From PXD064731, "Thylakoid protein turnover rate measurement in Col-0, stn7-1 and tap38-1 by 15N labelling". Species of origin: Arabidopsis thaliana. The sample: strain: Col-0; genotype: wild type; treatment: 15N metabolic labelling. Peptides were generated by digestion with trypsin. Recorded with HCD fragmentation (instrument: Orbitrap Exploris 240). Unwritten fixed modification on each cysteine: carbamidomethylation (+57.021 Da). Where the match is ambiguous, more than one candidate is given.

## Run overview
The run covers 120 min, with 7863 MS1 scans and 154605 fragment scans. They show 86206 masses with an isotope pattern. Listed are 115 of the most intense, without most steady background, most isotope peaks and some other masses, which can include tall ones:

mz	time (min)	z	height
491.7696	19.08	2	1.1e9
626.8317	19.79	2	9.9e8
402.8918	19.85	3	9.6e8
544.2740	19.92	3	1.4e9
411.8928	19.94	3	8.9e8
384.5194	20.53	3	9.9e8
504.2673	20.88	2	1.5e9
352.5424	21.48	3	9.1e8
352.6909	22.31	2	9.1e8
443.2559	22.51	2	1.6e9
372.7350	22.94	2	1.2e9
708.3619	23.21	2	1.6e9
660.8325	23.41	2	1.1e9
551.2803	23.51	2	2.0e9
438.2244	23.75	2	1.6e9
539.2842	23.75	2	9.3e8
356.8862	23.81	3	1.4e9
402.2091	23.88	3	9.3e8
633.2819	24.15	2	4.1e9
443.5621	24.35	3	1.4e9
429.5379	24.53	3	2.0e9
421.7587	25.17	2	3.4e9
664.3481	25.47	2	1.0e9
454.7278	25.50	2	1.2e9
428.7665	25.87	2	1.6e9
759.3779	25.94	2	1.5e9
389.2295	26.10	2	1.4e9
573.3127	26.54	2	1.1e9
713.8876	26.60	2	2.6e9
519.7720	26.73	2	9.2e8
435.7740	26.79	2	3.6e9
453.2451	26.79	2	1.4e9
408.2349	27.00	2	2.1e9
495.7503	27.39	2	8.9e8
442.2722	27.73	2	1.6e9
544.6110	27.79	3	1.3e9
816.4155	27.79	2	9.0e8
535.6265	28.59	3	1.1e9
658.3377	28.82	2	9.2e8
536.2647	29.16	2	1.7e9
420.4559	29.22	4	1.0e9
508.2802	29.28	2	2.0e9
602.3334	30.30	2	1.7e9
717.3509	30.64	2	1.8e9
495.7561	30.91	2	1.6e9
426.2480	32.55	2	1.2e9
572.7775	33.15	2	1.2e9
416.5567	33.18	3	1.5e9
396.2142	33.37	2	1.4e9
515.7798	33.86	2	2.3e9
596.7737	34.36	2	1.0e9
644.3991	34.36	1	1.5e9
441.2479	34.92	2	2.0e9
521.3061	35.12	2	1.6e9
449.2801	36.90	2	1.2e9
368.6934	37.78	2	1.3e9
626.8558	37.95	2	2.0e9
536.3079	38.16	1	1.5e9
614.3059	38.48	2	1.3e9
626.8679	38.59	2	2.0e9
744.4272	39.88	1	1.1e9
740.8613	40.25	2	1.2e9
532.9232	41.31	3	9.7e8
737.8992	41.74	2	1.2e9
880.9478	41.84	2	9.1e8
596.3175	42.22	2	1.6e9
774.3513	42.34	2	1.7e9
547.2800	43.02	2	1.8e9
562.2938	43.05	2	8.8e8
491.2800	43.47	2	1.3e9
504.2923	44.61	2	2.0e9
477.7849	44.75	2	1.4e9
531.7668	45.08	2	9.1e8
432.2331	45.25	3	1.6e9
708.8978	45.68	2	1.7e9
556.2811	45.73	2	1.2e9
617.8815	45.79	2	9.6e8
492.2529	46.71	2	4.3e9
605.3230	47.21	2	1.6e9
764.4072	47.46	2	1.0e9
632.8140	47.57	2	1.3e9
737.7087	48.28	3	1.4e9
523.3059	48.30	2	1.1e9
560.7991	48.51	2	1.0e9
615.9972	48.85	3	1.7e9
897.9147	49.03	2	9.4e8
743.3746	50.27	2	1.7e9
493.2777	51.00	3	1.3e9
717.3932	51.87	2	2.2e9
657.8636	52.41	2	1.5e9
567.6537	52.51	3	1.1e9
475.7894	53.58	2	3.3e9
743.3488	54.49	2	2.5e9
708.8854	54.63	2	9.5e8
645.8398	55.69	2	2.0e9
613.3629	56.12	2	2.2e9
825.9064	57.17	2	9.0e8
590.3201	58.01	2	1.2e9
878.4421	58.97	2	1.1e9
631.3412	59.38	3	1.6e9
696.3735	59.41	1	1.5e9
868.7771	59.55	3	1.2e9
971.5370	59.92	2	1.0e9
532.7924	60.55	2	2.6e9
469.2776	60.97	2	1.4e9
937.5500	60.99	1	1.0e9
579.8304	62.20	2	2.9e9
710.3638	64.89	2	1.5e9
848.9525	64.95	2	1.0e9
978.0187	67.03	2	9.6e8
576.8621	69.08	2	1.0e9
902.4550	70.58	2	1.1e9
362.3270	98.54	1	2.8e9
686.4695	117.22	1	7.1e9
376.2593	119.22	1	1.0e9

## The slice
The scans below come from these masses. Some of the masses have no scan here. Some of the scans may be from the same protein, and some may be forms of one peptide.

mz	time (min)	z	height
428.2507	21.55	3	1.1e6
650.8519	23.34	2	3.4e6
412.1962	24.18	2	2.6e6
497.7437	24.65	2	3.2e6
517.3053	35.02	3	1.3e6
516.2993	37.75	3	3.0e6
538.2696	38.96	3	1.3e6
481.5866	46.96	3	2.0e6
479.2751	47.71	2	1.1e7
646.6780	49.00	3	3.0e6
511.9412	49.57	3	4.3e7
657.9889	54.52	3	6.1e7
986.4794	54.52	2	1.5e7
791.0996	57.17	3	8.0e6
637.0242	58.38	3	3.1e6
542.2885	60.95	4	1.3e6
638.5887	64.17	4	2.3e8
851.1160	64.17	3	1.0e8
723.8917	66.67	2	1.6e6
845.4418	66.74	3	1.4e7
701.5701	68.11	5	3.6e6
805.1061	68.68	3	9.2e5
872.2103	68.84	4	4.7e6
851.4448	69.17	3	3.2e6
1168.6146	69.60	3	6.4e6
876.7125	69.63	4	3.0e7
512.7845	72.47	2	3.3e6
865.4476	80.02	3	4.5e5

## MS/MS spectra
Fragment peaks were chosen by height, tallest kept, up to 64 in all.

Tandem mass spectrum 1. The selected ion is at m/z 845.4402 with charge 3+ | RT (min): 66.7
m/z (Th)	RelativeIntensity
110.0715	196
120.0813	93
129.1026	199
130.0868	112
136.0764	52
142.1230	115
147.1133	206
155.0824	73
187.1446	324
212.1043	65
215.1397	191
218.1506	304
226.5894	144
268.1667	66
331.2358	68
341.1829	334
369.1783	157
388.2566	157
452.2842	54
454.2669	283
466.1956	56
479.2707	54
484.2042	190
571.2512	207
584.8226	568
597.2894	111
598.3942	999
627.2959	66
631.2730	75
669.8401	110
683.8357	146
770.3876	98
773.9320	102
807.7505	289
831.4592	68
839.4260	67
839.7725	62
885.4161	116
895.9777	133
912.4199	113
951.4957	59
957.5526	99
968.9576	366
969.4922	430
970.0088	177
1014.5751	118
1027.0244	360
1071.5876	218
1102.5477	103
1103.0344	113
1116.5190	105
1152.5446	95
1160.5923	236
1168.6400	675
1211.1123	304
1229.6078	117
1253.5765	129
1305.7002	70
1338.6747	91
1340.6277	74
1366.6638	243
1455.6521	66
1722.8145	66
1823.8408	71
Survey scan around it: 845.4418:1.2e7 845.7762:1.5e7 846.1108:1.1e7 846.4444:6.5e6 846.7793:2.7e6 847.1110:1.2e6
Best candidate: ITN[Ammonia-loss]GLDFEDKLHPGGPFDPLGLAK
How sure: leaning
Protein: Chlorophyll a-b binding protein CP26, chloroplastic (LHCB5, Q9XF89), if the peptide is right
Matched peaks: 110.0715 = imm. H, 120.0813 = imm. F, 129.1026 = y1-H2O, 130.0868 = y1-NH3, 147.1133 = y1, 155.0824 = internal-PG, 187.1446 = a2, 212.1043 = internal-PGG, 215.1397 = b2, 218.1506 = y2, 268.1667 = internal-PLG, 331.2358 = y3, 341.1829 = a4, 369.1783 = b4, 388.2566 = y4, 479.2707 = y9^2, 571.2512 = internal-PGGPFD, 584.8226 = y12^2, 597.2894 = b6, 598.3942 = y6, 683.8357 = b12^2, 831.4592 = y16^2, 839.4260 = parent-H2O^3, 839.7725 = parent-NH3^3, 895.9777 = y17^2, 957.5526 = y9, 968.9576 = b18^2, 1014.5751 = y10, 1027.0244 = y19^2, 1071.5876 = y11, 1102.5477 = b21^2, 1116.5190 = b10, 1160.5923 = y22^2, 1168.6400 = y12, 1211.1123 = y23^2, 1229.6078 = b11, 1305.7002 = y13, 1338.6747 = a12, 1366.6638 = b12

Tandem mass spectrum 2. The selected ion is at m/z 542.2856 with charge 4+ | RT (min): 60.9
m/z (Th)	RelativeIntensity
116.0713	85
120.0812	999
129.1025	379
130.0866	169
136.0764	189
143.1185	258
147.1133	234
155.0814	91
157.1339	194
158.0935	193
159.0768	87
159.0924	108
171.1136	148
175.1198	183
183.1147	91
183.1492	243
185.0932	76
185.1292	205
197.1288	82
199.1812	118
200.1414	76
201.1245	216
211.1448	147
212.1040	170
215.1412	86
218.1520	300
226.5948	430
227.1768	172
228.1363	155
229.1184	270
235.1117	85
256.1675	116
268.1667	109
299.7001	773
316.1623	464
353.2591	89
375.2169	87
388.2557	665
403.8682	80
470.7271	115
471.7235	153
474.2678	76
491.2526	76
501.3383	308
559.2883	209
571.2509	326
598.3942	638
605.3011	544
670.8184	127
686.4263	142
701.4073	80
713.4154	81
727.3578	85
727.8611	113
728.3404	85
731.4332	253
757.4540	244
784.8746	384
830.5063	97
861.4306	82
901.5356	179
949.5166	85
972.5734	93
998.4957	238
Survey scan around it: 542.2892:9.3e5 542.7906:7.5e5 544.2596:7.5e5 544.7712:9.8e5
Best candidate: LDFEDKLHPGGPFDPLGLAK
How sure: confident
Protein: Chlorophyll a-b binding protein CP26, chloroplastic (LHCB5, Q9XF89)
Matched peaks: 120.0812 = imm. F, 129.1025 = y1-H2O, 130.0866 = y1-NH3, 143.1185 = internal-LG-CO, 147.1133 = y1, 155.0814 = internal-PG, 157.1339 = internal-LA-CO, 171.1136 = internal-LG, 183.1492 = internal-PL-CO, 185.1292 = internal-LA, 200.1414 = y2-H2O, 201.1245 = a2, 211.1448 = internal-PL, 212.1040 = internal-PGG, 218.1520 = y2, 229.1184 = b2, 268.1667 = internal-PLG, 299.7001 = y6^2, 388.2557 = y4, 403.8682 = b11^3, 501.3383 = y5, 571.2509 = internal-PGGPFD, 598.3942 = y6, 605.3011 = b11^2, 713.4154 = y7, 727.3578 = b13^2, 727.8611 = b13^2 13C, 784.8746 = b14^2, 861.4306 = b7, 998.4957 = b8

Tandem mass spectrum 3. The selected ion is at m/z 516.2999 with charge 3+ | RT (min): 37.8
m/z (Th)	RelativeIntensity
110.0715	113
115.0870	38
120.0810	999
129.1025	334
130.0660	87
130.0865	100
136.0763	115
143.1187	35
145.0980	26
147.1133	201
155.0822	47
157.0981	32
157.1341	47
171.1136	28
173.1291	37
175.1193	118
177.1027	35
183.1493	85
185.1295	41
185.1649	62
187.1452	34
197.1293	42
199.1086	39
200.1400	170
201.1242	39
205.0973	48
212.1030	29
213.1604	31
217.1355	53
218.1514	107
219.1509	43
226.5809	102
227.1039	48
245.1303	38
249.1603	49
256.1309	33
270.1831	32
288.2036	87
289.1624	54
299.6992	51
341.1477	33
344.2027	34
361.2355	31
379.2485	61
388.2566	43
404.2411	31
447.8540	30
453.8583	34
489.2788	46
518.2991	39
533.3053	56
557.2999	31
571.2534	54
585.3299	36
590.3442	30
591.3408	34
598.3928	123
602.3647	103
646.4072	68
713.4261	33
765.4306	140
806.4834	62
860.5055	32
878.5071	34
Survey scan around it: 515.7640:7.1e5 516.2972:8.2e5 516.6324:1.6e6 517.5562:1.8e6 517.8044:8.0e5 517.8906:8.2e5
Relative to scan 2, this peptide measures about 619.24 Da lighter. The peaks in common include scan 2's y1, y2, y4, y6, y6^2 and y7.
Best candidate: KLHPGGPFDPLGLAK
How sure: confident
Protein: Chlorophyll a-b binding protein CP26, chloroplastic (LHCB5, Q9XF89)
Matched peaks: 110.0715 = imm. H, 120.0810 = imm. F, 129.1025 = y1-H2O, 130.0865 = y1-NH3, 147.1133 = y1, 200.1400 = y2-H2O, 201.1242 = y2-NH3, 212.1030 = internal-PGG, 218.1514 = y2, 299.6992 = y6^2, 344.2027 = b7^2, 361.2355 = b3-H2O, 379.2485 = b3, 388.2566 = y4, 571.2534 = internal-PGGPFD, 590.3442 = b6, 598.3928 = y6, 713.4261 = y7, 860.5055 = y8

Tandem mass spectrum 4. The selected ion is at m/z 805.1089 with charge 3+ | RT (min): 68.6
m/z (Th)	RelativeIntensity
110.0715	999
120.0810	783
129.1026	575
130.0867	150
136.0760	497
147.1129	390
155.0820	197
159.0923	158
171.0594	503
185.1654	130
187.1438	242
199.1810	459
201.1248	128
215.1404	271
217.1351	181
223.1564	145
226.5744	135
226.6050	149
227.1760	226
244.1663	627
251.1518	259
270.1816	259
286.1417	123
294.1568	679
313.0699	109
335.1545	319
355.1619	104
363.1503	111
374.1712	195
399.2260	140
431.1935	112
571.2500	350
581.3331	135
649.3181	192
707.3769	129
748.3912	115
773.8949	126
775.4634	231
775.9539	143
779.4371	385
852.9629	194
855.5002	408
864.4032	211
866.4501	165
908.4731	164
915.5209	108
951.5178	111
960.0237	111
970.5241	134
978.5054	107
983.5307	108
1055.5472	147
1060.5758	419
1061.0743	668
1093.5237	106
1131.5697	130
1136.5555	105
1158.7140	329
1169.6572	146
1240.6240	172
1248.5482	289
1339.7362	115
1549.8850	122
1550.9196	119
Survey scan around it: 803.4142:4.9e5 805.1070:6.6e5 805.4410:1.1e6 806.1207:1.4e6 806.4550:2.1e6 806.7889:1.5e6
Best candidate: [Carbamyl]-LHPGGPFDPLGLAKDPEQGALLK
How sure: doubtful
Protein: Chlorophyll a-b binding protein CP26, chloroplastic (LHCB5, Q9XF89), if the peptide is right
Matched peaks: 110.0715 = imm. H, 120.0810 = imm. F, 129.1026 = a1, 130.0867 = y1-NH3, 147.1129 = y1, 187.1438 = y3^2, 294.1568 = b2, 355.1619 = internal-PEQ, 571.2500 = internal-PGGPFD, 775.4634 = y15^2, 855.5002 = y8, 864.4032 = b8, 970.5241 = y9, 983.5307 = y19^2, 1060.5758 = y21^2, 1061.0743 = y21^2 13C, 1131.5697 = b11, 1169.6572 = y11, 1339.7362 = y13, 1549.8850 = y15

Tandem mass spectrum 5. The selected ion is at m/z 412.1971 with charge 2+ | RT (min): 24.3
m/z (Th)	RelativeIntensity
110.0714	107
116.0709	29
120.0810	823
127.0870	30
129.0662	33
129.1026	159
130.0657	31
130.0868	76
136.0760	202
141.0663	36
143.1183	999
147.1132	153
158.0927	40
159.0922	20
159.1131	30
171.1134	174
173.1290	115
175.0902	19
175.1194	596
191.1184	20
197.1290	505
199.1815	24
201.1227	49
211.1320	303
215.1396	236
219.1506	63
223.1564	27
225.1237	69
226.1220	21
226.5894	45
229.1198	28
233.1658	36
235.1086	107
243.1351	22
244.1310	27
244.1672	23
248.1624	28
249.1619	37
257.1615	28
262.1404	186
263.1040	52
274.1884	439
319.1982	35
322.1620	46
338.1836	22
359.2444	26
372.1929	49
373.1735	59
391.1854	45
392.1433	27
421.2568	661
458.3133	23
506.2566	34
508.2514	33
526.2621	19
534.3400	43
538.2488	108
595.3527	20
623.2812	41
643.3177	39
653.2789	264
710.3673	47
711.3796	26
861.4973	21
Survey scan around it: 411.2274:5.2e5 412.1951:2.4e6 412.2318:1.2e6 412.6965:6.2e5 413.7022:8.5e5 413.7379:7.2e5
Best candidate: GLDFEDK
How sure: confident
Protein: Chlorophyll a-b binding protein CP26, chloroplastic (LHCB5, Q9XF89)
Matched peaks: 120.0810 = imm. F, 129.1026 = y1-H2O, 130.0868 = y1-NH3, 143.1183 = a2, 147.1132 = y1, 171.1134 = b2, 244.1310 = y2-H2O, 262.1404 = y2, 373.1735 = y3-H2O, 391.1854 = y3, 392.1433 = internal-DFE, 538.2488 = y4, 653.2789 = y5

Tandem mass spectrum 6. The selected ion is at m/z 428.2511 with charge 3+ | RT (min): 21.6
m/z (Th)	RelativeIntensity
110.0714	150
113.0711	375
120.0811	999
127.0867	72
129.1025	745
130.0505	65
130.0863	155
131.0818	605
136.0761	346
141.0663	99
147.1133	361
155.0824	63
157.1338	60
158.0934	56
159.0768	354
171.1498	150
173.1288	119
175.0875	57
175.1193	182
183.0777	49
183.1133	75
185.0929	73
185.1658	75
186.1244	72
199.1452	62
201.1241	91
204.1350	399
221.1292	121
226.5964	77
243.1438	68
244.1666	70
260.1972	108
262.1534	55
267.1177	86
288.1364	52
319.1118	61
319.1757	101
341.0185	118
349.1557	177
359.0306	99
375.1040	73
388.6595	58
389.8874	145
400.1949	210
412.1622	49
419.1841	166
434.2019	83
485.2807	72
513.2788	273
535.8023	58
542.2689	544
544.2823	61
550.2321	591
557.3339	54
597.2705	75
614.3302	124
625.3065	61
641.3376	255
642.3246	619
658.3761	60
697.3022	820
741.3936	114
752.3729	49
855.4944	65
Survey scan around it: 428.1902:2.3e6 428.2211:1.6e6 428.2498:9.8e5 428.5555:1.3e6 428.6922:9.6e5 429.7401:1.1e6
Best candidate: LAKDPEQGALLK
How sure: tentative
Protein: Chlorophyll a-b binding protein CP26, chloroplastic (LHCB5, Q9XF89), if the peptide is right
Matched peaks: 129.1025 = y1-H2O, 130.0863 = y1-NH3, 147.1133 = y1, 157.1338 = a2, 260.1972 = y2, 855.4944 = y8

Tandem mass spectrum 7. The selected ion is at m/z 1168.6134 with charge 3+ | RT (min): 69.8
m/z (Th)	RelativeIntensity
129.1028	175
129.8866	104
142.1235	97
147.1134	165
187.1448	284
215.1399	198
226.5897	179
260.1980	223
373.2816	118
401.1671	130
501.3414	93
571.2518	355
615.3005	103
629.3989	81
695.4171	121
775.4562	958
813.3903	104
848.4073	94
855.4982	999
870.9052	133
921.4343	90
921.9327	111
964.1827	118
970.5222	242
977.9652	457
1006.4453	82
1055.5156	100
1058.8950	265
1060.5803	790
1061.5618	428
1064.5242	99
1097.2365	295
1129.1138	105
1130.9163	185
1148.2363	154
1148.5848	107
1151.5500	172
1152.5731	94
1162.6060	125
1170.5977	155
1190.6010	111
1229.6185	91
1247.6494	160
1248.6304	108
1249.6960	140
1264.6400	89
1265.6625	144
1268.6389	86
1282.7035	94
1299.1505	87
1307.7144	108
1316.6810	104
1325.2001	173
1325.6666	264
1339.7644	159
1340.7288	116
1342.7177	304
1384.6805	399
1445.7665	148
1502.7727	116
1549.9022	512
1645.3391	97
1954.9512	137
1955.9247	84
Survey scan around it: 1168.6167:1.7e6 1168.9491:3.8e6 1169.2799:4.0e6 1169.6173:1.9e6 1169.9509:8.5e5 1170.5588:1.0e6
Best candidate: ITN[Deamidated]GLDFEDKLHPGGPFDPLGLAKDPEQGALLK
How sure: fairly confident
Protein: Chlorophyll a-b binding protein CP26, chloroplastic (LHCB5, Q9XF89)
Matched peaks: 129.1028 = y1-H2O, 147.1134 = y1, 187.1448 = y3^2, 215.1399 = b2, 260.1980 = y2, 373.2816 = y3, 401.1671 = internal-N[Deamidated]GLD, 501.3414 = y5, 571.2518 = internal-PGGPFD, 615.3005 = b6, 629.3989 = y6, 775.4562 = y15^2, 855.4982 = y8, 970.5222 = y9, 977.9652 = b18^2, 1006.4453 = b9, 1058.8950 = y30^3, 1060.5803 = y21^2, 1097.2365 = y31^3, 1129.1138 = y22^2, 1130.9163 = y32^3, 1162.6060 = parent-H2O^3, 1229.6185 = b11-H2O, 1249.6960 = y24^2, 1339.7644 = y13, 1384.6805 = b12, 1502.7727 = y28^2, 1549.9022 = y15, 1645.3391 = y31^2

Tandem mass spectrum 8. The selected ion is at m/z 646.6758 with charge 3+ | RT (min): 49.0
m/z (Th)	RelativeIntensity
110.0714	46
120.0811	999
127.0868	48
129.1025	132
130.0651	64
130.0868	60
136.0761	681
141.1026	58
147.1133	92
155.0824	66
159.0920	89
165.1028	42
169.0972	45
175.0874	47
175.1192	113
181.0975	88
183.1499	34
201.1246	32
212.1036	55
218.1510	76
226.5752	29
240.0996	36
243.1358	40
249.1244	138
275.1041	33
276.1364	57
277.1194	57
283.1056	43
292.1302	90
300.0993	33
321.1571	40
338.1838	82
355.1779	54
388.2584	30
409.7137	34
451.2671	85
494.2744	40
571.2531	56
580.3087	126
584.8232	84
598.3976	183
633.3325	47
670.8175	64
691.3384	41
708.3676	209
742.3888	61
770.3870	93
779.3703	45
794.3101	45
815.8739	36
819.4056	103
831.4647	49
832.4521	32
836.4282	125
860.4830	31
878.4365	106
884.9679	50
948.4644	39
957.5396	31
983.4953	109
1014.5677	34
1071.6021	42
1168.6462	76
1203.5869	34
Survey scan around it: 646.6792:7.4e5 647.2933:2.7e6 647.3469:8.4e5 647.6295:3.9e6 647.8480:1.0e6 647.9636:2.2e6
Against scan 2, this peptide measures about 228.11 Da lighter. Shared peaks include that scan's y1, y2, y4 and y6. Shifted by that mass, divided by the ion's charge: that scan's b7 to 633.3325 (b5 here), b8 to 770.3870 (b6 here), b14^2 to 670.8175 (b12^2 here).
Best candidate: FEDKLHPGGPFDPLGLAK
How sure: confident
Protein: Chlorophyll a-b binding protein CP26, chloroplastic (LHCB5, Q9XF89)
Matched peaks: 110.0714 = imm. H, 120.0811 = imm. F, 129.1025 = y1-H2O, 130.0868 = y1-NH3, 147.1133 = y1, 201.1246 = y2-NH3, 212.1036 = internal-PGG, 218.1510 = y2, 249.1244 = a2, 277.1194 = b2, 388.2584 = y4, 494.2744 = internal-DKLH, 571.2531 = internal-PGGPFD, 584.8232 = y12^2, 598.3976 = y6, 633.3325 = b5, 670.8175 = b12^2, 742.3888 = a6, 770.3870 = b6, 831.4647 = y16^2, 860.4830 = y8, 957.5396 = y9, 1014.5677 = y10, 1071.6021 = y11, 1168.6462 = y12

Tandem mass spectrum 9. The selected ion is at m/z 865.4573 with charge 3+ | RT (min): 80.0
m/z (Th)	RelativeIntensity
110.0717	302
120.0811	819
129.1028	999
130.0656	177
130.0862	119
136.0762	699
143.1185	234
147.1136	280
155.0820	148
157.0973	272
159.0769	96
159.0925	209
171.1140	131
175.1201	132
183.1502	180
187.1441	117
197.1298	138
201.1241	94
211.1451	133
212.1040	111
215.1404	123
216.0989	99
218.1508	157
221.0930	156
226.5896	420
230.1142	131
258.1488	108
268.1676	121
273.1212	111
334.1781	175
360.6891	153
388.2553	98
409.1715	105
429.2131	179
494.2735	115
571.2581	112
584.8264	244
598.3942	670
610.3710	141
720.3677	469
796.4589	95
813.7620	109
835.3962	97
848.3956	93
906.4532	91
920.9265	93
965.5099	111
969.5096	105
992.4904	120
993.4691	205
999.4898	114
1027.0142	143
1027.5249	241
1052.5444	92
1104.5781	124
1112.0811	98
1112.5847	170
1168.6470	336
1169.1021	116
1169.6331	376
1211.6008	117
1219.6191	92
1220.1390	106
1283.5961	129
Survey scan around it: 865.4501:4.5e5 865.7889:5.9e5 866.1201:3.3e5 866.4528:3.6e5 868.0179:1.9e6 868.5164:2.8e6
Best candidate: [Carbamyl]-ITNGLDFEDKLHPGGPFDPLGLAK
How sure: doubtful
Protein: Chlorophyll a-b binding protein CP26, chloroplastic (LHCB5, Q9XF89), if the peptide is right
Matched peaks: 110.0717 = imm. H, 120.0811 = imm. F, 129.1028 = a1, 130.0862 = y1-NH3, 143.1185 = internal-GL-CO, 147.1136 = y1, 155.0820 = internal-PG, 157.0973 = b1, 171.1140 = internal-GL, 183.1502 = internal-PL-CO, 201.1241 = y2-NH3, 211.1451 = internal-PL, 212.1040 = internal-PGG, 216.0989 = internal-TN, 218.1508 = y2, 258.1488 = b2, 268.1676 = internal-PLG, 273.1212 = internal-TNG, 388.2553 = y4, 429.2131 = b4, 494.2735 = internal-DKLH, 584.8264 = y12^2, 598.3942 = y6, 969.5096 = y18^2, 1027.0142 = y19^2, 1027.5249 = y19^2 13C, 1112.0811 = y21^2, 1112.5847 = y21^2 13C, 1168.6470 = y12, 1169.1021 = y22^2, 1219.6191 = y23^2

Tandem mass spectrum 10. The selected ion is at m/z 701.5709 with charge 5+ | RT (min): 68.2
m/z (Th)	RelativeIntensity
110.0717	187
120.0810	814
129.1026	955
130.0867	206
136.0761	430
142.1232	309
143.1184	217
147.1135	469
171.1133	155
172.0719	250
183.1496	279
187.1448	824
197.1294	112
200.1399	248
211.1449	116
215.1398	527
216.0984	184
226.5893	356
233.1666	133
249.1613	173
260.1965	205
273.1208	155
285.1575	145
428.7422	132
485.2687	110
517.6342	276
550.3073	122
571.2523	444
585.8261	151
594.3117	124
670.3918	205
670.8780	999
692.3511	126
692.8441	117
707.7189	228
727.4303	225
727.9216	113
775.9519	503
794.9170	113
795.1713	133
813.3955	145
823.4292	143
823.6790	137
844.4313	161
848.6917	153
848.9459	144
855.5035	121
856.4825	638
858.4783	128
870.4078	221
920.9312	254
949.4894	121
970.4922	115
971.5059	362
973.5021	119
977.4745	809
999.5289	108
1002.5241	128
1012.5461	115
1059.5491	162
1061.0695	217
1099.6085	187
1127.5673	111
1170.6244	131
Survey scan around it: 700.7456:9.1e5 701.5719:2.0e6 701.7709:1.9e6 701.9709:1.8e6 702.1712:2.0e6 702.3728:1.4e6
The same neutral mass as scan 7, at another charge, but 2 min earlier. A modification may sit on another residue here, which would move the fragments between the two sites. Shared peaks include that scan's b2, y1, y2 and y3^2.
Best candidate: ITNGLDFEDKLHPGGPFDPLGLAKDPEQ[Deamidated]GALLK
How sure: leaning
Protein: Chlorophyll a-b binding protein CP26, chloroplastic (LHCB5, Q9XF89), if the peptide is right
Matched peaks: 110.0717 = imm. H, 120.0810 = imm. F, 129.1026 = y1-H2O, 130.0867 = y1-NH3, 143.1184 = internal-GL-CO, 147.1135 = y1, 171.1133 = internal-GL, 172.0719 = internal-NG, 183.1496 = internal-PL-CO, 187.1448 = y3^2, 197.1294 = b2-H2O, 200.1399 = internal-AK, 211.1449 = internal-PL, 215.1398 = b2, 216.0984 = internal-TN, 260.1965 = y2, 273.1208 = internal-TNG, 285.1575 = internal-NGL, 428.7422 = y8^2, 517.6342 = y15^3, 550.3073 = y10^2, 571.2523 = internal-PGGPFD, 585.8261 = y11^2, 670.8780 = y13^2, 692.3511 = b12^2, 707.7189 = y21^3, 727.4303 = y14^2, 775.9519 = y15^2, 856.4825 = y8, 971.5059 = y9, 977.4745 = b18^2, 1002.5241 = y28^3, 1012.5461 = y20^2, 1061.0695 = y21^2, 1099.6085 = y10

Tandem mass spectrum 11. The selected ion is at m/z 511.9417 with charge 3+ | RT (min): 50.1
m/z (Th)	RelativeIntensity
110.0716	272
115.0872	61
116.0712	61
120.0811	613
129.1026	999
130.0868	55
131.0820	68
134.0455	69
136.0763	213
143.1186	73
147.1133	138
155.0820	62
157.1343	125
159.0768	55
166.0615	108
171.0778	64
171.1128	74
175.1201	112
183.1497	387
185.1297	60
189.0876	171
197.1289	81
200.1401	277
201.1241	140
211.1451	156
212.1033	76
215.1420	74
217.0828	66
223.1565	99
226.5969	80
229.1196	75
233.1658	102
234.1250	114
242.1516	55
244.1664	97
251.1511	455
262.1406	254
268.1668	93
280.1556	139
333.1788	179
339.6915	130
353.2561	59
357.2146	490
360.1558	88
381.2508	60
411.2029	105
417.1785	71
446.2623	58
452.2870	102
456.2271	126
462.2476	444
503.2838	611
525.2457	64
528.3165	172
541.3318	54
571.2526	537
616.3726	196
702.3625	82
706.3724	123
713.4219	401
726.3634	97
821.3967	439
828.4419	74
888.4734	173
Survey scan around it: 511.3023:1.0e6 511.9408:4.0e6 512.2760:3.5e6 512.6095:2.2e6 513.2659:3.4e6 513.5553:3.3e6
Best candidate: LHPGGPFDPLGLAKD
How sure: confident
Protein: Chlorophyll a-b binding protein CP26, chloroplastic (LHCB5, Q9XF89)
Matched peaks: 110.0716 = imm. H, 120.0811 = imm. F, 134.0455 = y1, 143.1186 = internal-LG-CO, 155.0820 = internal-PG, 157.1343 = internal-LA-CO, 171.1128 = internal-LG, 183.1497 = internal-PL-CO, 185.1297 = internal-LA, 200.1401 = internal-AK, 211.1451 = internal-PL, 212.1033 = internal-PGG, 223.1565 = a2, 242.1516 = internal-GLA, 251.1511 = b2, 262.1406 = y2, 268.1668 = internal-PLG, 280.1556 = b6^2, 333.1788 = y3, 357.2146 = y7^2, 360.1558 = internal-PFD, 381.2508 = internal-PLGL, 411.2029 = b8^2, 417.1785 = internal-GPFD, 446.2623 = y4, 452.2870 = internal-PLGLA, 456.2271 = internal-PGGPF, 462.2476 = b5, 503.2838 = y5, 571.2526 = internal-PGGPFD, 616.3726 = y6, 706.3724 = b7, 713.4219 = y7, 821.3967 = b8, 828.4419 = y8

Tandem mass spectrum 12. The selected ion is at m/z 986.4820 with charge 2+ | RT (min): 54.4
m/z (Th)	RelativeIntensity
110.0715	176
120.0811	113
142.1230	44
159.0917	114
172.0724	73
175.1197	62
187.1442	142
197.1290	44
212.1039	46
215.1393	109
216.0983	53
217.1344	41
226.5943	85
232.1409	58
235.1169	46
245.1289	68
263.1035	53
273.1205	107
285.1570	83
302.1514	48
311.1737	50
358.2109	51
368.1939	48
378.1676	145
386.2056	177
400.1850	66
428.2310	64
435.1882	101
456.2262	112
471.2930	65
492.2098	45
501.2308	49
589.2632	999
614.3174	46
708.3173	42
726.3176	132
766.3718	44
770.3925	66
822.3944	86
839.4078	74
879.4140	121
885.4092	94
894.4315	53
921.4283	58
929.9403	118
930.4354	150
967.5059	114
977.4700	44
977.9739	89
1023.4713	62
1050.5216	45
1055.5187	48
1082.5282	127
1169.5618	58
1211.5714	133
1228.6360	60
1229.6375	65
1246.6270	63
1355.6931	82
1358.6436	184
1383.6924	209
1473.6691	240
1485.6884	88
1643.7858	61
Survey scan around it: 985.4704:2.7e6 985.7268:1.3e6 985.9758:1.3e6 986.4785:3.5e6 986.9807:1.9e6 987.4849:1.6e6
Best candidate: ITNGLDFEDKLHPGGPFD
How sure: confident
Protein: Chlorophyll a-b binding protein CP26, chloroplastic (LHCB5, Q9XF89)
Matched peaks: 110.0715 = imm. H, 120.0811 = imm. F, 172.0724 = internal-NG, 187.1442 = a2, 197.1290 = b2-H2O, 212.1039 = internal-PGG, 215.1393 = b2, 216.0983 = internal-TN, 217.1344 = internal-PF-CO, 245.1289 = internal-PF, 263.1035 = y2-H2O, 273.1205 = internal-TNG, 285.1570 = internal-NGL, 302.1514 = internal-GPF, 311.1737 = b3-H2O, 358.2109 = a4, 368.1939 = b4-H2O, 378.1676 = y3, 386.2056 = b4, 400.1850 = internal-NGLD, 435.1882 = y4, 456.2262 = internal-PGGPF, 492.2098 = y5, 589.2632 = y6, 614.3174 = b6, 708.3173 = y7-H2O, 726.3176 = y7, 822.3944 = y15^2, 839.4078 = y8, 879.4140 = y16^2, 921.4283 = y17-NH3^2, 929.9403 = y17^2, 930.4354 = y17^2 13C, 967.5059 = y9, 977.4700 = parent-H2O^2, 977.9739 = parent-NH3^2, 1082.5282 = y10, 1211.5714 = y11, 1228.6360 = b11-H2O, 1229.6375 = b11-H2O 13C, 1246.6270 = b11, 1355.6931 = a12, 1358.6436 = y12, 1383.6924 = b12, 1473.6691 = y13, 1643.7858 = y15

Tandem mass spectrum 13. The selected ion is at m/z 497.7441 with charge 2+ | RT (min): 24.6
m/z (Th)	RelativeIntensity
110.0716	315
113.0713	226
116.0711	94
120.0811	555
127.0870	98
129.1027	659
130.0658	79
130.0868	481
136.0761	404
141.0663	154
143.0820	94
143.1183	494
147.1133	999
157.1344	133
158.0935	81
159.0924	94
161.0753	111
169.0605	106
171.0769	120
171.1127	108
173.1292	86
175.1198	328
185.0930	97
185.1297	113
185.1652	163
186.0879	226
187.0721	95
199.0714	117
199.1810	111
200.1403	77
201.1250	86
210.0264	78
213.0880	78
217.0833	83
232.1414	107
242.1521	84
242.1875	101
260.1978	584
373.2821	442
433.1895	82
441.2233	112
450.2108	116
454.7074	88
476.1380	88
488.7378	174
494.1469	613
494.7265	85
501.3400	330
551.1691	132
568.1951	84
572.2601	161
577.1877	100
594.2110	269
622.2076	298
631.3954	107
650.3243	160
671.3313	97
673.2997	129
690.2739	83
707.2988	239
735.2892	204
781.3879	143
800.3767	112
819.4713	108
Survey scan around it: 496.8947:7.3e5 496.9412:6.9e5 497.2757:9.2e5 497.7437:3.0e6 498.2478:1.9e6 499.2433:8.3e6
Compared with scan 7, the neutral mass is about 2509.34 Da lighter. Recurring here: scan 7's y1, y2, y3 and y5.
Best candidate: DPEQGALLK + an aluminium ion in place of three protons (+23.958 Da) (site open)
How sure: fairly confident
Protein: Chlorophyll a-b binding protein CP26, chloroplastic (LHCB5, Q9XF89)
Matched peaks: 129.1027 = y1-H2O, 130.0868 = y1-NH3, 147.1133 = y1, 185.0930 = a2, 213.0880 = b2, 242.1521 = internal-GAL, 242.1875 = y2-H2O, 260.1978 = y2, 373.2821 = y3, 476.1380 = b4-H2O, 488.7378 = parent-H2O^2, 494.1469 = b4, 501.3400 = y5, 551.1691 = b5, 594.2110 = a6, 622.2076 = b6, 707.2988 = a7, 735.2892 = b7

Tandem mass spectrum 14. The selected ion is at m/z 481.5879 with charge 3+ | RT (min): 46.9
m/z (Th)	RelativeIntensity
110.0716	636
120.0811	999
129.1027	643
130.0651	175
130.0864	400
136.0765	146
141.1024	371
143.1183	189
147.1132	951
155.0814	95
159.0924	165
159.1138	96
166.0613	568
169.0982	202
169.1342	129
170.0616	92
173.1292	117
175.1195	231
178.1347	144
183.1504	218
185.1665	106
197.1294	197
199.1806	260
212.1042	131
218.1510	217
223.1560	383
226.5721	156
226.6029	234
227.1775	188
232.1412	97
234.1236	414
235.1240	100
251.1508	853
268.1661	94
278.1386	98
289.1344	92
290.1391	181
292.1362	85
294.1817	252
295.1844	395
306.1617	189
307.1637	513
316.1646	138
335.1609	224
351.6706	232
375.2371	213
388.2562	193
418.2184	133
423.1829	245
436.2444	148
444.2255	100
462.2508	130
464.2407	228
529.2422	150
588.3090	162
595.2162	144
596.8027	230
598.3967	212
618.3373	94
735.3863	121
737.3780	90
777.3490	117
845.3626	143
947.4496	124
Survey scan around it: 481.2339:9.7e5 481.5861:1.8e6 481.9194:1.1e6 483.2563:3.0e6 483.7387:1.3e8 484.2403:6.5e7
Against scan 11, this peptide measures about 91.06 Da lighter. Shared peaks include that scan's b2 and b5. Shifted by that mass: that scan's y8 to 737.3780 (y7 here).
Best candidate: LHPGGPFDPLGLAK with an aluminium ion in place of three protons (+23.958 Da) (unlocalised)
How sure: fairly confident
Protein: Chlorophyll a-b binding protein CP26, chloroplastic (LHCB5, Q9XF89)
Matched peaks: 110.0716 = imm. H, 120.0811 = imm. F, 129.1027 = y1-H2O, 130.0864 = y1-NH3, 147.1132 = y1, 212.1042 = internal-PGG, 218.1510 = y2, 223.1560 = a2, 251.1508 = b2, 268.1661 = internal-PLG, 388.2562 = y4, 423.1829 = b8^2, 462.2508 = b5, 595.2162 = internal-PGGPFD[Cation:Al], 596.8027 = y12^2, 598.3967 = y6, 737.3780 = y7, 845.3626 = b8

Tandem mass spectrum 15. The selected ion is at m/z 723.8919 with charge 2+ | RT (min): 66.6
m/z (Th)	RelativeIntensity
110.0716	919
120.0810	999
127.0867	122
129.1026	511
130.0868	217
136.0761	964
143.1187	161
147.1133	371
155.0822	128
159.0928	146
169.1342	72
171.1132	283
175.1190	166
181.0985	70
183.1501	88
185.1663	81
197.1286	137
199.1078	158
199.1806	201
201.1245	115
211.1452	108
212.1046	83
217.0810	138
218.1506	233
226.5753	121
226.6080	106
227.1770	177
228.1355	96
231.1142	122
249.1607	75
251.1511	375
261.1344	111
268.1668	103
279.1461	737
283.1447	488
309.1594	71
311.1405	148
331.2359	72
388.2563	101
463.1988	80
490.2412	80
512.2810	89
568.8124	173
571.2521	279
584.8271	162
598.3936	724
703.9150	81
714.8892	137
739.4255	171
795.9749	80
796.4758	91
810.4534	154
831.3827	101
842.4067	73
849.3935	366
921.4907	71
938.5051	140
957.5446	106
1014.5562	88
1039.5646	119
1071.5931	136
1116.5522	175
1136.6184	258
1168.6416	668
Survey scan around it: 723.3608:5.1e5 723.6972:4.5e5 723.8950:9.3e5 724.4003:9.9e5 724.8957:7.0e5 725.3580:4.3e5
Relative to scan 14, the neutral mass is about 4.03 Da heavier. Shared peaks include that scan's y1, y2, y4 and y6. Shifted by that mass: that scan's b8 to 849.3935.
Best candidate: [Formyl]-LHPGGPFDPLGLAK
How sure: fairly confident
Protein: Chlorophyll a-b binding protein CP26, chloroplastic (LHCB5, Q9XF89)
Matched peaks: 110.0716 = imm. H, 120.0810 = imm. F, 127.0867 = internal-PG-CO, 129.1026 = y1-H2O, 130.0868 = y1-NH3, 143.1187 = internal-LG-CO, 147.1133 = y1, 155.0822 = internal-PG, 171.1132 = internal-LG, 183.1501 = internal-PL-CO, 201.1245 = y2-NH3, 211.1452 = internal-PL, 212.1046 = internal-PGG, 218.1506 = y2, 251.1511 = a2, 261.1344 = b2-H2O, 268.1668 = internal-PLG, 279.1461 = b2, 309.1594 = internal-PGGP, 331.2359 = y3, 388.2563 = y4, 490.2412 = b5, 571.2521 = internal-PGGPFD, 584.8271 = y12^2, 598.3936 = y6, 714.8892 = parent-H2O^2, 831.3827 = b8-H2O, 849.3935 = b8, 957.5446 = y9, 1014.5562 = y10, 1071.5931 = y11, 1116.5522 = b11, 1168.6416 = y12

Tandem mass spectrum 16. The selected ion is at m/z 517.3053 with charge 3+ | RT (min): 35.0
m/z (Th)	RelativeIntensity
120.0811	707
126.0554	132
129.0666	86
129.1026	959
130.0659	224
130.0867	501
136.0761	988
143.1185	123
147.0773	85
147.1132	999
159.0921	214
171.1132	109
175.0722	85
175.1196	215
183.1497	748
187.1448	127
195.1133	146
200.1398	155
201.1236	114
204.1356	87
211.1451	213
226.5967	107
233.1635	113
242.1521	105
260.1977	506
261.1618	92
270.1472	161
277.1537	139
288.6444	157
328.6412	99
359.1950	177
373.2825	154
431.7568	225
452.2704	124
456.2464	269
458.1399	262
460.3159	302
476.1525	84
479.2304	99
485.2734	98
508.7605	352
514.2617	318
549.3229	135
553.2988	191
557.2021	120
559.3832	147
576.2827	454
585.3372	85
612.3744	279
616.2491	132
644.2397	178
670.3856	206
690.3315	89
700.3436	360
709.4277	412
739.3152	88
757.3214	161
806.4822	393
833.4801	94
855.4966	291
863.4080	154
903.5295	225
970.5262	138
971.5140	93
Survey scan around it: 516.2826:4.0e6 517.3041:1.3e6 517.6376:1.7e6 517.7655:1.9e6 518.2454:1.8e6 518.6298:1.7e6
Against scan 13, this peptide measures about 555.42 Da heavier. Shared peaks include scan 13's y1, y2 and y3.
Best candidate: PLGLAKDPEQGALLK
How sure: confident
Protein: Chlorophyll a-b binding protein CP26, chloroplastic (LHCB5, Q9XF89)
Matched peaks: 129.1026 = y1-H2O, 130.0867 = y1-NH3, 147.1132 = y1, 183.1497 = a2, 187.1448 = y3^2, 211.1451 = b2, 242.1521 = internal-GLA, 260.1977 = y2, 373.2825 = y3, 585.3372 = y11^2, 612.3744 = y6-NH3, 670.3856 = y13^2, 855.4966 = y8, 970.5262 = y9

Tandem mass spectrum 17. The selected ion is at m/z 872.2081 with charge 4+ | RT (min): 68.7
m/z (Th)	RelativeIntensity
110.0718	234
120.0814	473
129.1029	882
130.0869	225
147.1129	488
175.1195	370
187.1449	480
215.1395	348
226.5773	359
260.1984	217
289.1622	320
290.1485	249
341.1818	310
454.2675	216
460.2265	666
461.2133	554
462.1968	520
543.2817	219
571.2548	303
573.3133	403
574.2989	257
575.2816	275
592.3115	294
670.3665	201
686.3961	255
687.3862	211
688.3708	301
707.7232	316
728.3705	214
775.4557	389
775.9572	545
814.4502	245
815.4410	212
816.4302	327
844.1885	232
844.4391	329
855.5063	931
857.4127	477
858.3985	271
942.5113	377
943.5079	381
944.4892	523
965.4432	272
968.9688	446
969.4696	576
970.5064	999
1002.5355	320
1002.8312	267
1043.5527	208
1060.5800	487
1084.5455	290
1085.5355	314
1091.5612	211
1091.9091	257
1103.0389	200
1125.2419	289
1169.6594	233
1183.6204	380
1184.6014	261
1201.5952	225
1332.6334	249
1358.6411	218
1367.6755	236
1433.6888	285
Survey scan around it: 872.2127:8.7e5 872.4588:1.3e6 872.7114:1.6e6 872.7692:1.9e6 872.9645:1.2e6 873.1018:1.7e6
Best candidate: ITN[Ammonia-loss]GLDFEDKLHPGGPFDPLGLAKDPEQGALLK
How sure: doubtful
Protein: Chlorophyll a-b binding protein CP26, chloroplastic (LHCB5, Q9XF89), if the peptide is right
Matched peaks: 110.0718 = imm. H, 120.0814 = imm. F, 129.1029 = y1-H2O, 130.0869 = y1-NH3, 147.1129 = y1, 187.1449 = y3^2, 215.1395 = b2, 260.1984 = y2, 341.1818 = internal-KDP, 571.2548 = internal-PGGPFD, 775.4557 = y15^2, 775.9572 = y15^2 13C, 855.5063 = y8, 968.9688 = b18^2, 969.4696 = b18^2 13C, 1060.5800 = y21^2, 1169.6594 = y11

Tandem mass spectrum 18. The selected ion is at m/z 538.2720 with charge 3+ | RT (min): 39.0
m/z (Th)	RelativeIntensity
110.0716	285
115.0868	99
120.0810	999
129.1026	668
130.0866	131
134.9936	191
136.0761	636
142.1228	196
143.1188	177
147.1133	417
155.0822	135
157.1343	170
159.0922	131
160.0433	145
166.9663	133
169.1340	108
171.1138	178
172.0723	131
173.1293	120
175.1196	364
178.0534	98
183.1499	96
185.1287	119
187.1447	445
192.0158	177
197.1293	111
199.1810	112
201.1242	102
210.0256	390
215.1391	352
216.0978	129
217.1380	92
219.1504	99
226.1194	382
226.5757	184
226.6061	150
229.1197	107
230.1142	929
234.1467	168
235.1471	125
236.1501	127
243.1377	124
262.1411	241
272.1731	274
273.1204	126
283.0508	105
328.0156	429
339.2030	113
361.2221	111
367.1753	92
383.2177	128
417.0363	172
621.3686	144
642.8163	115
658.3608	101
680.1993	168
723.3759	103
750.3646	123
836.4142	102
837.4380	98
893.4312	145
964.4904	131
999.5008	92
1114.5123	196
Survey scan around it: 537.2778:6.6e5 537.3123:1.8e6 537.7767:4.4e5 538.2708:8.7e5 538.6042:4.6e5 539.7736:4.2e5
Relative to scan 12, this peptide measures about 359.16 Da lighter. Shared peaks include that scan's b2. Shifted by that mass, divided by the ion's charge: scan 12's y6 to 230.1142 (y3 here), y10 to 723.3759 (y7 here), y12 to 999.5008 (y9 here), y13 to 1114.5123 (y10 here), y15^2 to 642.8163 (y12^2 here).
Best candidate: ITNGLDFEDKLHPGG
How sure: confident
Protein: Chlorophyll a-b binding protein CP26, chloroplastic (LHCB5, Q9XF89)
Matched peaks: 110.0716 = imm. H, 120.0810 = imm. F, 187.1447 = a2, 197.1293 = b2-H2O, 215.1391 = b2, 230.1142 = y3, 273.1204 = internal-TNG, 367.1753 = y4, 642.8163 = y12^2, 723.3759 = y7, 750.3646 = y14^2, 999.5008 = y9, 1114.5123 = y10

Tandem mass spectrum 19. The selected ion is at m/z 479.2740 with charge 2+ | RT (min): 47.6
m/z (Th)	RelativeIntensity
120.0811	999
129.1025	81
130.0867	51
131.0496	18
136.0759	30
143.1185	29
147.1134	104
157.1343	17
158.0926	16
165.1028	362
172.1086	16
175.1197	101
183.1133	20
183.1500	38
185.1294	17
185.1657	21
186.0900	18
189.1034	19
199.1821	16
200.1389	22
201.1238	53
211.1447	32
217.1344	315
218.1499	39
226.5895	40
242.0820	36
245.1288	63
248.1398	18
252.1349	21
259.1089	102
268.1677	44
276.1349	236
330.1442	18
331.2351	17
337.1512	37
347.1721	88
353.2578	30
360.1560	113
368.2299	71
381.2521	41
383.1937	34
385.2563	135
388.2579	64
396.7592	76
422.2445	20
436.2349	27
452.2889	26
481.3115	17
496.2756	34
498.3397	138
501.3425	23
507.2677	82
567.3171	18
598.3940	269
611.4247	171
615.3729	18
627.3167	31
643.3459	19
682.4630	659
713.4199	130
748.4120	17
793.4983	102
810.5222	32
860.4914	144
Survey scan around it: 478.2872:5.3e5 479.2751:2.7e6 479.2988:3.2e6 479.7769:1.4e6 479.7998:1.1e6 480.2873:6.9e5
Against scan 3, this peptide measures about 589.34 Da lighter. Recurring here: that scan's y1, y2, y4, y6, y7 and y8.
Best candidate: PFDPLGLAK
How sure: confident
Protein: Chlorophyll a-b binding protein CP26, chloroplastic (LHCB5, Q9XF89)
Matched peaks: 120.0811 = imm. F, 129.1025 = y1-H2O, 130.0867 = y1-NH3, 147.1134 = y1, 157.1343 = internal-LA-CO, 183.1500 = internal-PL-CO, 185.1294 = internal-LA, 200.1389 = y2-H2O, 201.1238 = y2-NH3, 211.1447 = internal-PL, 217.1344 = a2, 218.1499 = y2, 245.1288 = b2, 268.1677 = internal-PLG, 331.2351 = y3, 360.1560 = b3, 381.2521 = internal-PLGL, 383.1937 = internal-DPLG, 388.2579 = y4, 452.2889 = internal-PLGLA, 501.3425 = y5, 598.3940 = y6, 627.3167 = b6, 713.4199 = y7, 860.4914 = y8

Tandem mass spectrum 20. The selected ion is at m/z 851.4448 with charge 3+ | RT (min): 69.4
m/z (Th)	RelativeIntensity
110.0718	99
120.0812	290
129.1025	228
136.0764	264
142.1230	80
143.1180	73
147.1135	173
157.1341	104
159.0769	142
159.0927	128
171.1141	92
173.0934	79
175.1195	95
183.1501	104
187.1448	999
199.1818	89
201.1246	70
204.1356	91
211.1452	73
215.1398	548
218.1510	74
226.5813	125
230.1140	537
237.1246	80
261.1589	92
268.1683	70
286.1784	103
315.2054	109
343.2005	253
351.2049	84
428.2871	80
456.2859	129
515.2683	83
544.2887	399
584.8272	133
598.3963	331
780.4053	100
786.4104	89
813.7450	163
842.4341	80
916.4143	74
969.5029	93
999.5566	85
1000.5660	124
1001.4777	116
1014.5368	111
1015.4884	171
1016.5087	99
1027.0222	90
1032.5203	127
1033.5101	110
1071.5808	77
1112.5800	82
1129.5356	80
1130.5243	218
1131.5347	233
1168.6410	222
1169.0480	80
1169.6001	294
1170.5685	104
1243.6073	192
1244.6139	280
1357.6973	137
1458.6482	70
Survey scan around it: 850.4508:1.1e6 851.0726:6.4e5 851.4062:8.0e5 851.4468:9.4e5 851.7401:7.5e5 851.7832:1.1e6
Compared with scan 7, the neutral mass is about 951.51 Da lighter. Shared peaks include scan 7's b2 and y1. Moved by the same mass, divided by the ion's charge: that scan's y15 to 598.3963 (y6 here), y21^2 to 584.8272 (y12^2 here), y28^2 to 1027.0222 (y19^2 here), y31^2 to 1169.6001 (y22^2 here), y32^3 to 813.7450 (y23^3 here).
Best candidate: ITN[Deamidated]GLDFEDKLHPGGPFDPLGLAK
How sure: leaning
Protein: Chlorophyll a-b binding protein CP26, chloroplastic (LHCB5, Q9XF89), if the peptide is right
Matched peaks: 110.0718 = imm. H, 120.0812 = imm. F, 129.1025 = y1-H2O, 147.1135 = y1, 187.1448 = a2, 201.1246 = y2-NH3, 215.1398 = b2, 218.1510 = y2, 268.1683 = internal-PLG, 584.8272 = y12^2, 598.3963 = y6, 813.7450 = y23^3, 969.5029 = y18^2, 1027.0222 = y19^2, 1071.5808 = y11, 1168.6410 = y12, 1169.6001 = y22^2

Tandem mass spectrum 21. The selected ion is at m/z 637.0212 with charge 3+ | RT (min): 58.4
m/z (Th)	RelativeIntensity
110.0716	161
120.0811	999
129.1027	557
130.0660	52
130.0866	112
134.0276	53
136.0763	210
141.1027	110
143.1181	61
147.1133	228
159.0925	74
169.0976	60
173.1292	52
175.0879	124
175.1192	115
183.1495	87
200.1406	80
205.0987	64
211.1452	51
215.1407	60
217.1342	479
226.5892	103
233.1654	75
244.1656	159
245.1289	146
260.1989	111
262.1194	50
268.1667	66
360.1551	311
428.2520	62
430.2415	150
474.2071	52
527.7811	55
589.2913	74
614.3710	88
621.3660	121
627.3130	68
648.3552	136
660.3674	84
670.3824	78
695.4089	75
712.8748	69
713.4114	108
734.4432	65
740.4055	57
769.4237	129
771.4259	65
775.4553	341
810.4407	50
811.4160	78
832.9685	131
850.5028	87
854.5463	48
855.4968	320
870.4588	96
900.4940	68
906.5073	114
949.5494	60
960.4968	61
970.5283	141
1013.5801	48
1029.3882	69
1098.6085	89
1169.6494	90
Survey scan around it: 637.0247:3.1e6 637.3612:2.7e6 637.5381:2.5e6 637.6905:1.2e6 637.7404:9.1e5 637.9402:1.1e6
Against scan 16, the neutral mass is about 359.15 Da heavier. Recurring here: that scan's y1, y2, y8, y9 and y13^2.
Best candidate: PFDPLGLAKDPEQGALLK
How sure: confident
Protein: Chlorophyll a-b binding protein CP26, chloroplastic (LHCB5, Q9XF89)
Matched peaks: 120.0811 = imm. F, 129.1027 = y1-H2O, 130.0866 = y1-NH3, 147.1133 = y1, 183.1495 = internal-PL-CO, 200.1406 = internal-AK, 211.1452 = internal-PL, 217.1342 = a2, 245.1289 = b2, 260.1989 = y2, 268.1667 = internal-PLG, 360.1551 = b3, 428.2520 = y8^2, 527.7811 = b10^2, 627.3130 = b6, 670.3824 = y13^2, 740.4055 = b7, 775.4553 = y15^2, 832.9685 = y16^2, 855.4968 = y8, 906.5073 = y17^2, 970.5283 = y9, 1098.6085 = y10, 1169.6494 = y11

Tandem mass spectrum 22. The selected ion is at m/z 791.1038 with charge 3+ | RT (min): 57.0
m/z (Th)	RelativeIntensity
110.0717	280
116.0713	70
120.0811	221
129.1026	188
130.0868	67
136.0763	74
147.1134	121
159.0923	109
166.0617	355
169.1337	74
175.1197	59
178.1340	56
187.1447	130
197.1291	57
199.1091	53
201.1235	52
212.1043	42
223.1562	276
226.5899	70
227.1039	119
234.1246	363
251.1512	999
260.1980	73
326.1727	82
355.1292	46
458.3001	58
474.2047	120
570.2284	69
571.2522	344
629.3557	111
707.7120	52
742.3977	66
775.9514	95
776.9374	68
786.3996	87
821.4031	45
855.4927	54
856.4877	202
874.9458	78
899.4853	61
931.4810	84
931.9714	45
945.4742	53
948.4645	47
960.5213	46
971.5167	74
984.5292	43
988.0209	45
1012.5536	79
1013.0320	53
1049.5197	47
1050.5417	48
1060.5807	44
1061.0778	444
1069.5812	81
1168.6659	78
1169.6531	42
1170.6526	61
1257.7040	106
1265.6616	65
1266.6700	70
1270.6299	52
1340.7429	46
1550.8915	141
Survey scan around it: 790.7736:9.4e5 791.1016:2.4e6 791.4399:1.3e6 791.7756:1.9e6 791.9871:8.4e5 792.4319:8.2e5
Relative to scan 7, the neutral mass is about 1132.53 Da lighter. Recurring here: scan 7's y1, y2 and y3^2.
Best candidate: LHPGGPFDPLGLAKDPEQ[Deamidated]GALLK
How sure: leaning
Protein: Chlorophyll a-b binding protein CP26, chloroplastic (LHCB5, Q9XF89), if the peptide is right
Matched peaks: 110.0717 = imm. H, 120.0811 = imm. F, 129.1026 = y1-H2O, 130.0868 = y1-NH3, 147.1134 = y1, 187.1447 = y3^2, 199.1091 = internal-PE-CO, 212.1043 = internal-PGG, 223.1562 = a2, 227.1039 = internal-PE, 251.1512 = b2, 260.1980 = y2, 326.1727 = internal-DPL, 742.3977 = y7-NH3, 775.9514 = y15^2, 821.4031 = b8, 856.4877 = y8, 971.5167 = y9, 1012.5536 = y20^2, 1061.0778 = y21^2, 1170.6526 = y11, 1340.7429 = y13, 1550.8915 = y15

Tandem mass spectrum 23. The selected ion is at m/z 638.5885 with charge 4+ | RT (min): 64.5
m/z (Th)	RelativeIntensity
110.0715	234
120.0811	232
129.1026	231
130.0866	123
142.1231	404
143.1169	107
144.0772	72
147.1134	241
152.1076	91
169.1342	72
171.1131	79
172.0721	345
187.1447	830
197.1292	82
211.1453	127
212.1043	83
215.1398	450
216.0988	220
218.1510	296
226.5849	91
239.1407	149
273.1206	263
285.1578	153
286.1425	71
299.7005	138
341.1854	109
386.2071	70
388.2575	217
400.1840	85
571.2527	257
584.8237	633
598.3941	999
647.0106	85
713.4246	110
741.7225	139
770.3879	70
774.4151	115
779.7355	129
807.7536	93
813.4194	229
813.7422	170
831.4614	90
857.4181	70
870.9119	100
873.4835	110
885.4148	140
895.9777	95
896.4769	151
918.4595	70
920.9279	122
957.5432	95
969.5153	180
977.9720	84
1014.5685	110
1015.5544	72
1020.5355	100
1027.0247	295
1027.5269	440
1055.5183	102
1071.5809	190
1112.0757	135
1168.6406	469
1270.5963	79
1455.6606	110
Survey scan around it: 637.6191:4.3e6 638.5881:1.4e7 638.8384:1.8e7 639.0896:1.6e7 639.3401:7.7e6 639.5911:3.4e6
Compared with scan 2, the neutral mass is about 385.21 Da heavier. Shared peaks include that scan's y1, y2, y4, y6, y6^2 and y7.
Best candidate: ITNGLDFEDKLHPGGPFDPLGLAK
How sure: confident
Protein: Chlorophyll a-b binding protein CP26, chloroplastic (LHCB5, Q9XF89)
Matched peaks: 110.0715 = imm. H, 120.0811 = imm. F, 129.1026 = y1-H2O, 130.0866 = y1-NH3, 143.1169 = internal-GL-CO, 144.0772 = internal-NG-CO, 147.1134 = y1, 171.1131 = internal-GL, 172.0721 = internal-NG, 187.1447 = a2, 197.1292 = b2-H2O, 211.1453 = internal-PL, 212.1043 = internal-PGG, 215.1398 = b2, 216.0988 = internal-TN, 218.1510 = y2, 273.1206 = internal-TNG, 285.1578 = internal-NGL, 286.1425 = internal-GLD, 299.7005 = y6^2, 386.2071 = b4, 388.2575 = y4, 400.1840 = internal-NGLD, 571.2527 = internal-PGGPFD, 584.8237 = y12^2, 598.3941 = y6, 713.4246 = y7, 741.7225 = y21^3, 779.7355 = y22^3, 813.4194 = y23^3, 831.4614 = y16^2, 895.9777 = y17^2, 896.4769 = y17^2 13C, 957.5432 = y9, 969.5153 = y18^2, 1014.5685 = y10, 1027.0247 = y19^2, 1027.5269 = y19^2 13C, 1071.5809 = y11, 1112.0757 = y21^2, 1168.6406 = y12

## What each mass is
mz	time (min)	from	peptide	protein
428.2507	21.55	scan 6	LAKDPEQGALLK (uncertain)	LHCB5, if the peptide is right
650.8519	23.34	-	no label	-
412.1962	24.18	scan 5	GLDFEDK	LHCB5
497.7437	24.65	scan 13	DPEQGALLK, carrying an aluminium ion in place of three protons (+23.958 Da) at an undetermined site	LHCB5
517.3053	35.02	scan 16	PLGLAKDPEQGALLK	LHCB5
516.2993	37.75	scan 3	KLHPGGPFDPLGLAK	LHCB5
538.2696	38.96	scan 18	ITNGLDFEDKLHPGG	LHCB5
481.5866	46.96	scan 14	LHPGGPFDPLGLAK plus an aluminium ion in place of three protons (+23.958 Da), site not determined	LHCB5
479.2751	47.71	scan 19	PFDPLGLAK	LHCB5
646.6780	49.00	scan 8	FEDKLHPGGPFDPLGLAK	LHCB5
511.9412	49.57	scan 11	LHPGGPFDPLGLAKD	LHCB5
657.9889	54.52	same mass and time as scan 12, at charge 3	ITNGLDFEDKLHPGGPFD	LHCB5
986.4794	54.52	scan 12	ITNGLDFEDKLHPGGPFD	LHCB5
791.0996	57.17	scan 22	LHPGGPFDPLGLAKDPEQ[Deamidated]GALLK (uncertain)	LHCB5, if the peptide is right
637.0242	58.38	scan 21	PFDPLGLAKDPEQGALLK	LHCB5
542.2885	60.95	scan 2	LDFEDKLHPGGPFDPLGLAK	LHCB5
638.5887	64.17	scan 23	ITNGLDFEDKLHPGGPFDPLGLAK	LHCB5
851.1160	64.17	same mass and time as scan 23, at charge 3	ITNGLDFEDKLHPGGPFDPLGLAK	LHCB5
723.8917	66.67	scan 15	[Formyl]-LHPGGPFDPLGLAK	LHCB5
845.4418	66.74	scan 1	ITN[Ammonia-loss]GLDFEDKLHPGGPFDPLGLAK (uncertain)	LHCB5, if the peptide is right
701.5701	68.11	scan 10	ITNGLDFEDKLHPGGPFDPLGLAKDPEQ[Deamidated]GALLK (uncertain)	LHCB5, if the peptide is right
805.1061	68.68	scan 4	[Carbamyl]-LHPGGPFDPLGLAKDPEQGALLK (only a guess)	LHCB5, if the peptide is right
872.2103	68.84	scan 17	ITN[Ammonia-loss]GLDFEDKLHPGGPFDPLGLAKDPEQGALLK (only a guess)	LHCB5, if the peptide is right
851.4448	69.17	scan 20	ITN[Deamidated]GLDFEDKLHPGGPFDPLGLAK (uncertain)	LHCB5, if the peptide is right
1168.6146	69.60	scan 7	ITN[Deamidated]GLDFEDKLHPGGPFDPLGLAKDPEQGALLK	LHCB5
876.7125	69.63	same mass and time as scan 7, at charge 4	ITN[Deamidated]GLDFEDKLHPGGPFDPLGLAKDPEQGALLK	LHCB5
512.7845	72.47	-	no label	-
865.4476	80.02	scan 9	[Carbamyl]-ITNGLDFEDKLHPGGPFDPLGLAK (only a guess)	LHCB5, if the peptide is right

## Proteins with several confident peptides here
- Scans 2, 3, 5, 7, 8, 11, 12, 13, 14, 15, 16, 18, 19, 21 and 23: 14 peptides of Chlorophyll a-b binding protein CP26, chloroplastic (LHCB5, Q9XF89). These scans cover residues 190-222 of its 280 residues. Scans 1, 4, 6, 9, 10, 17, 20 and 22 may belong here too.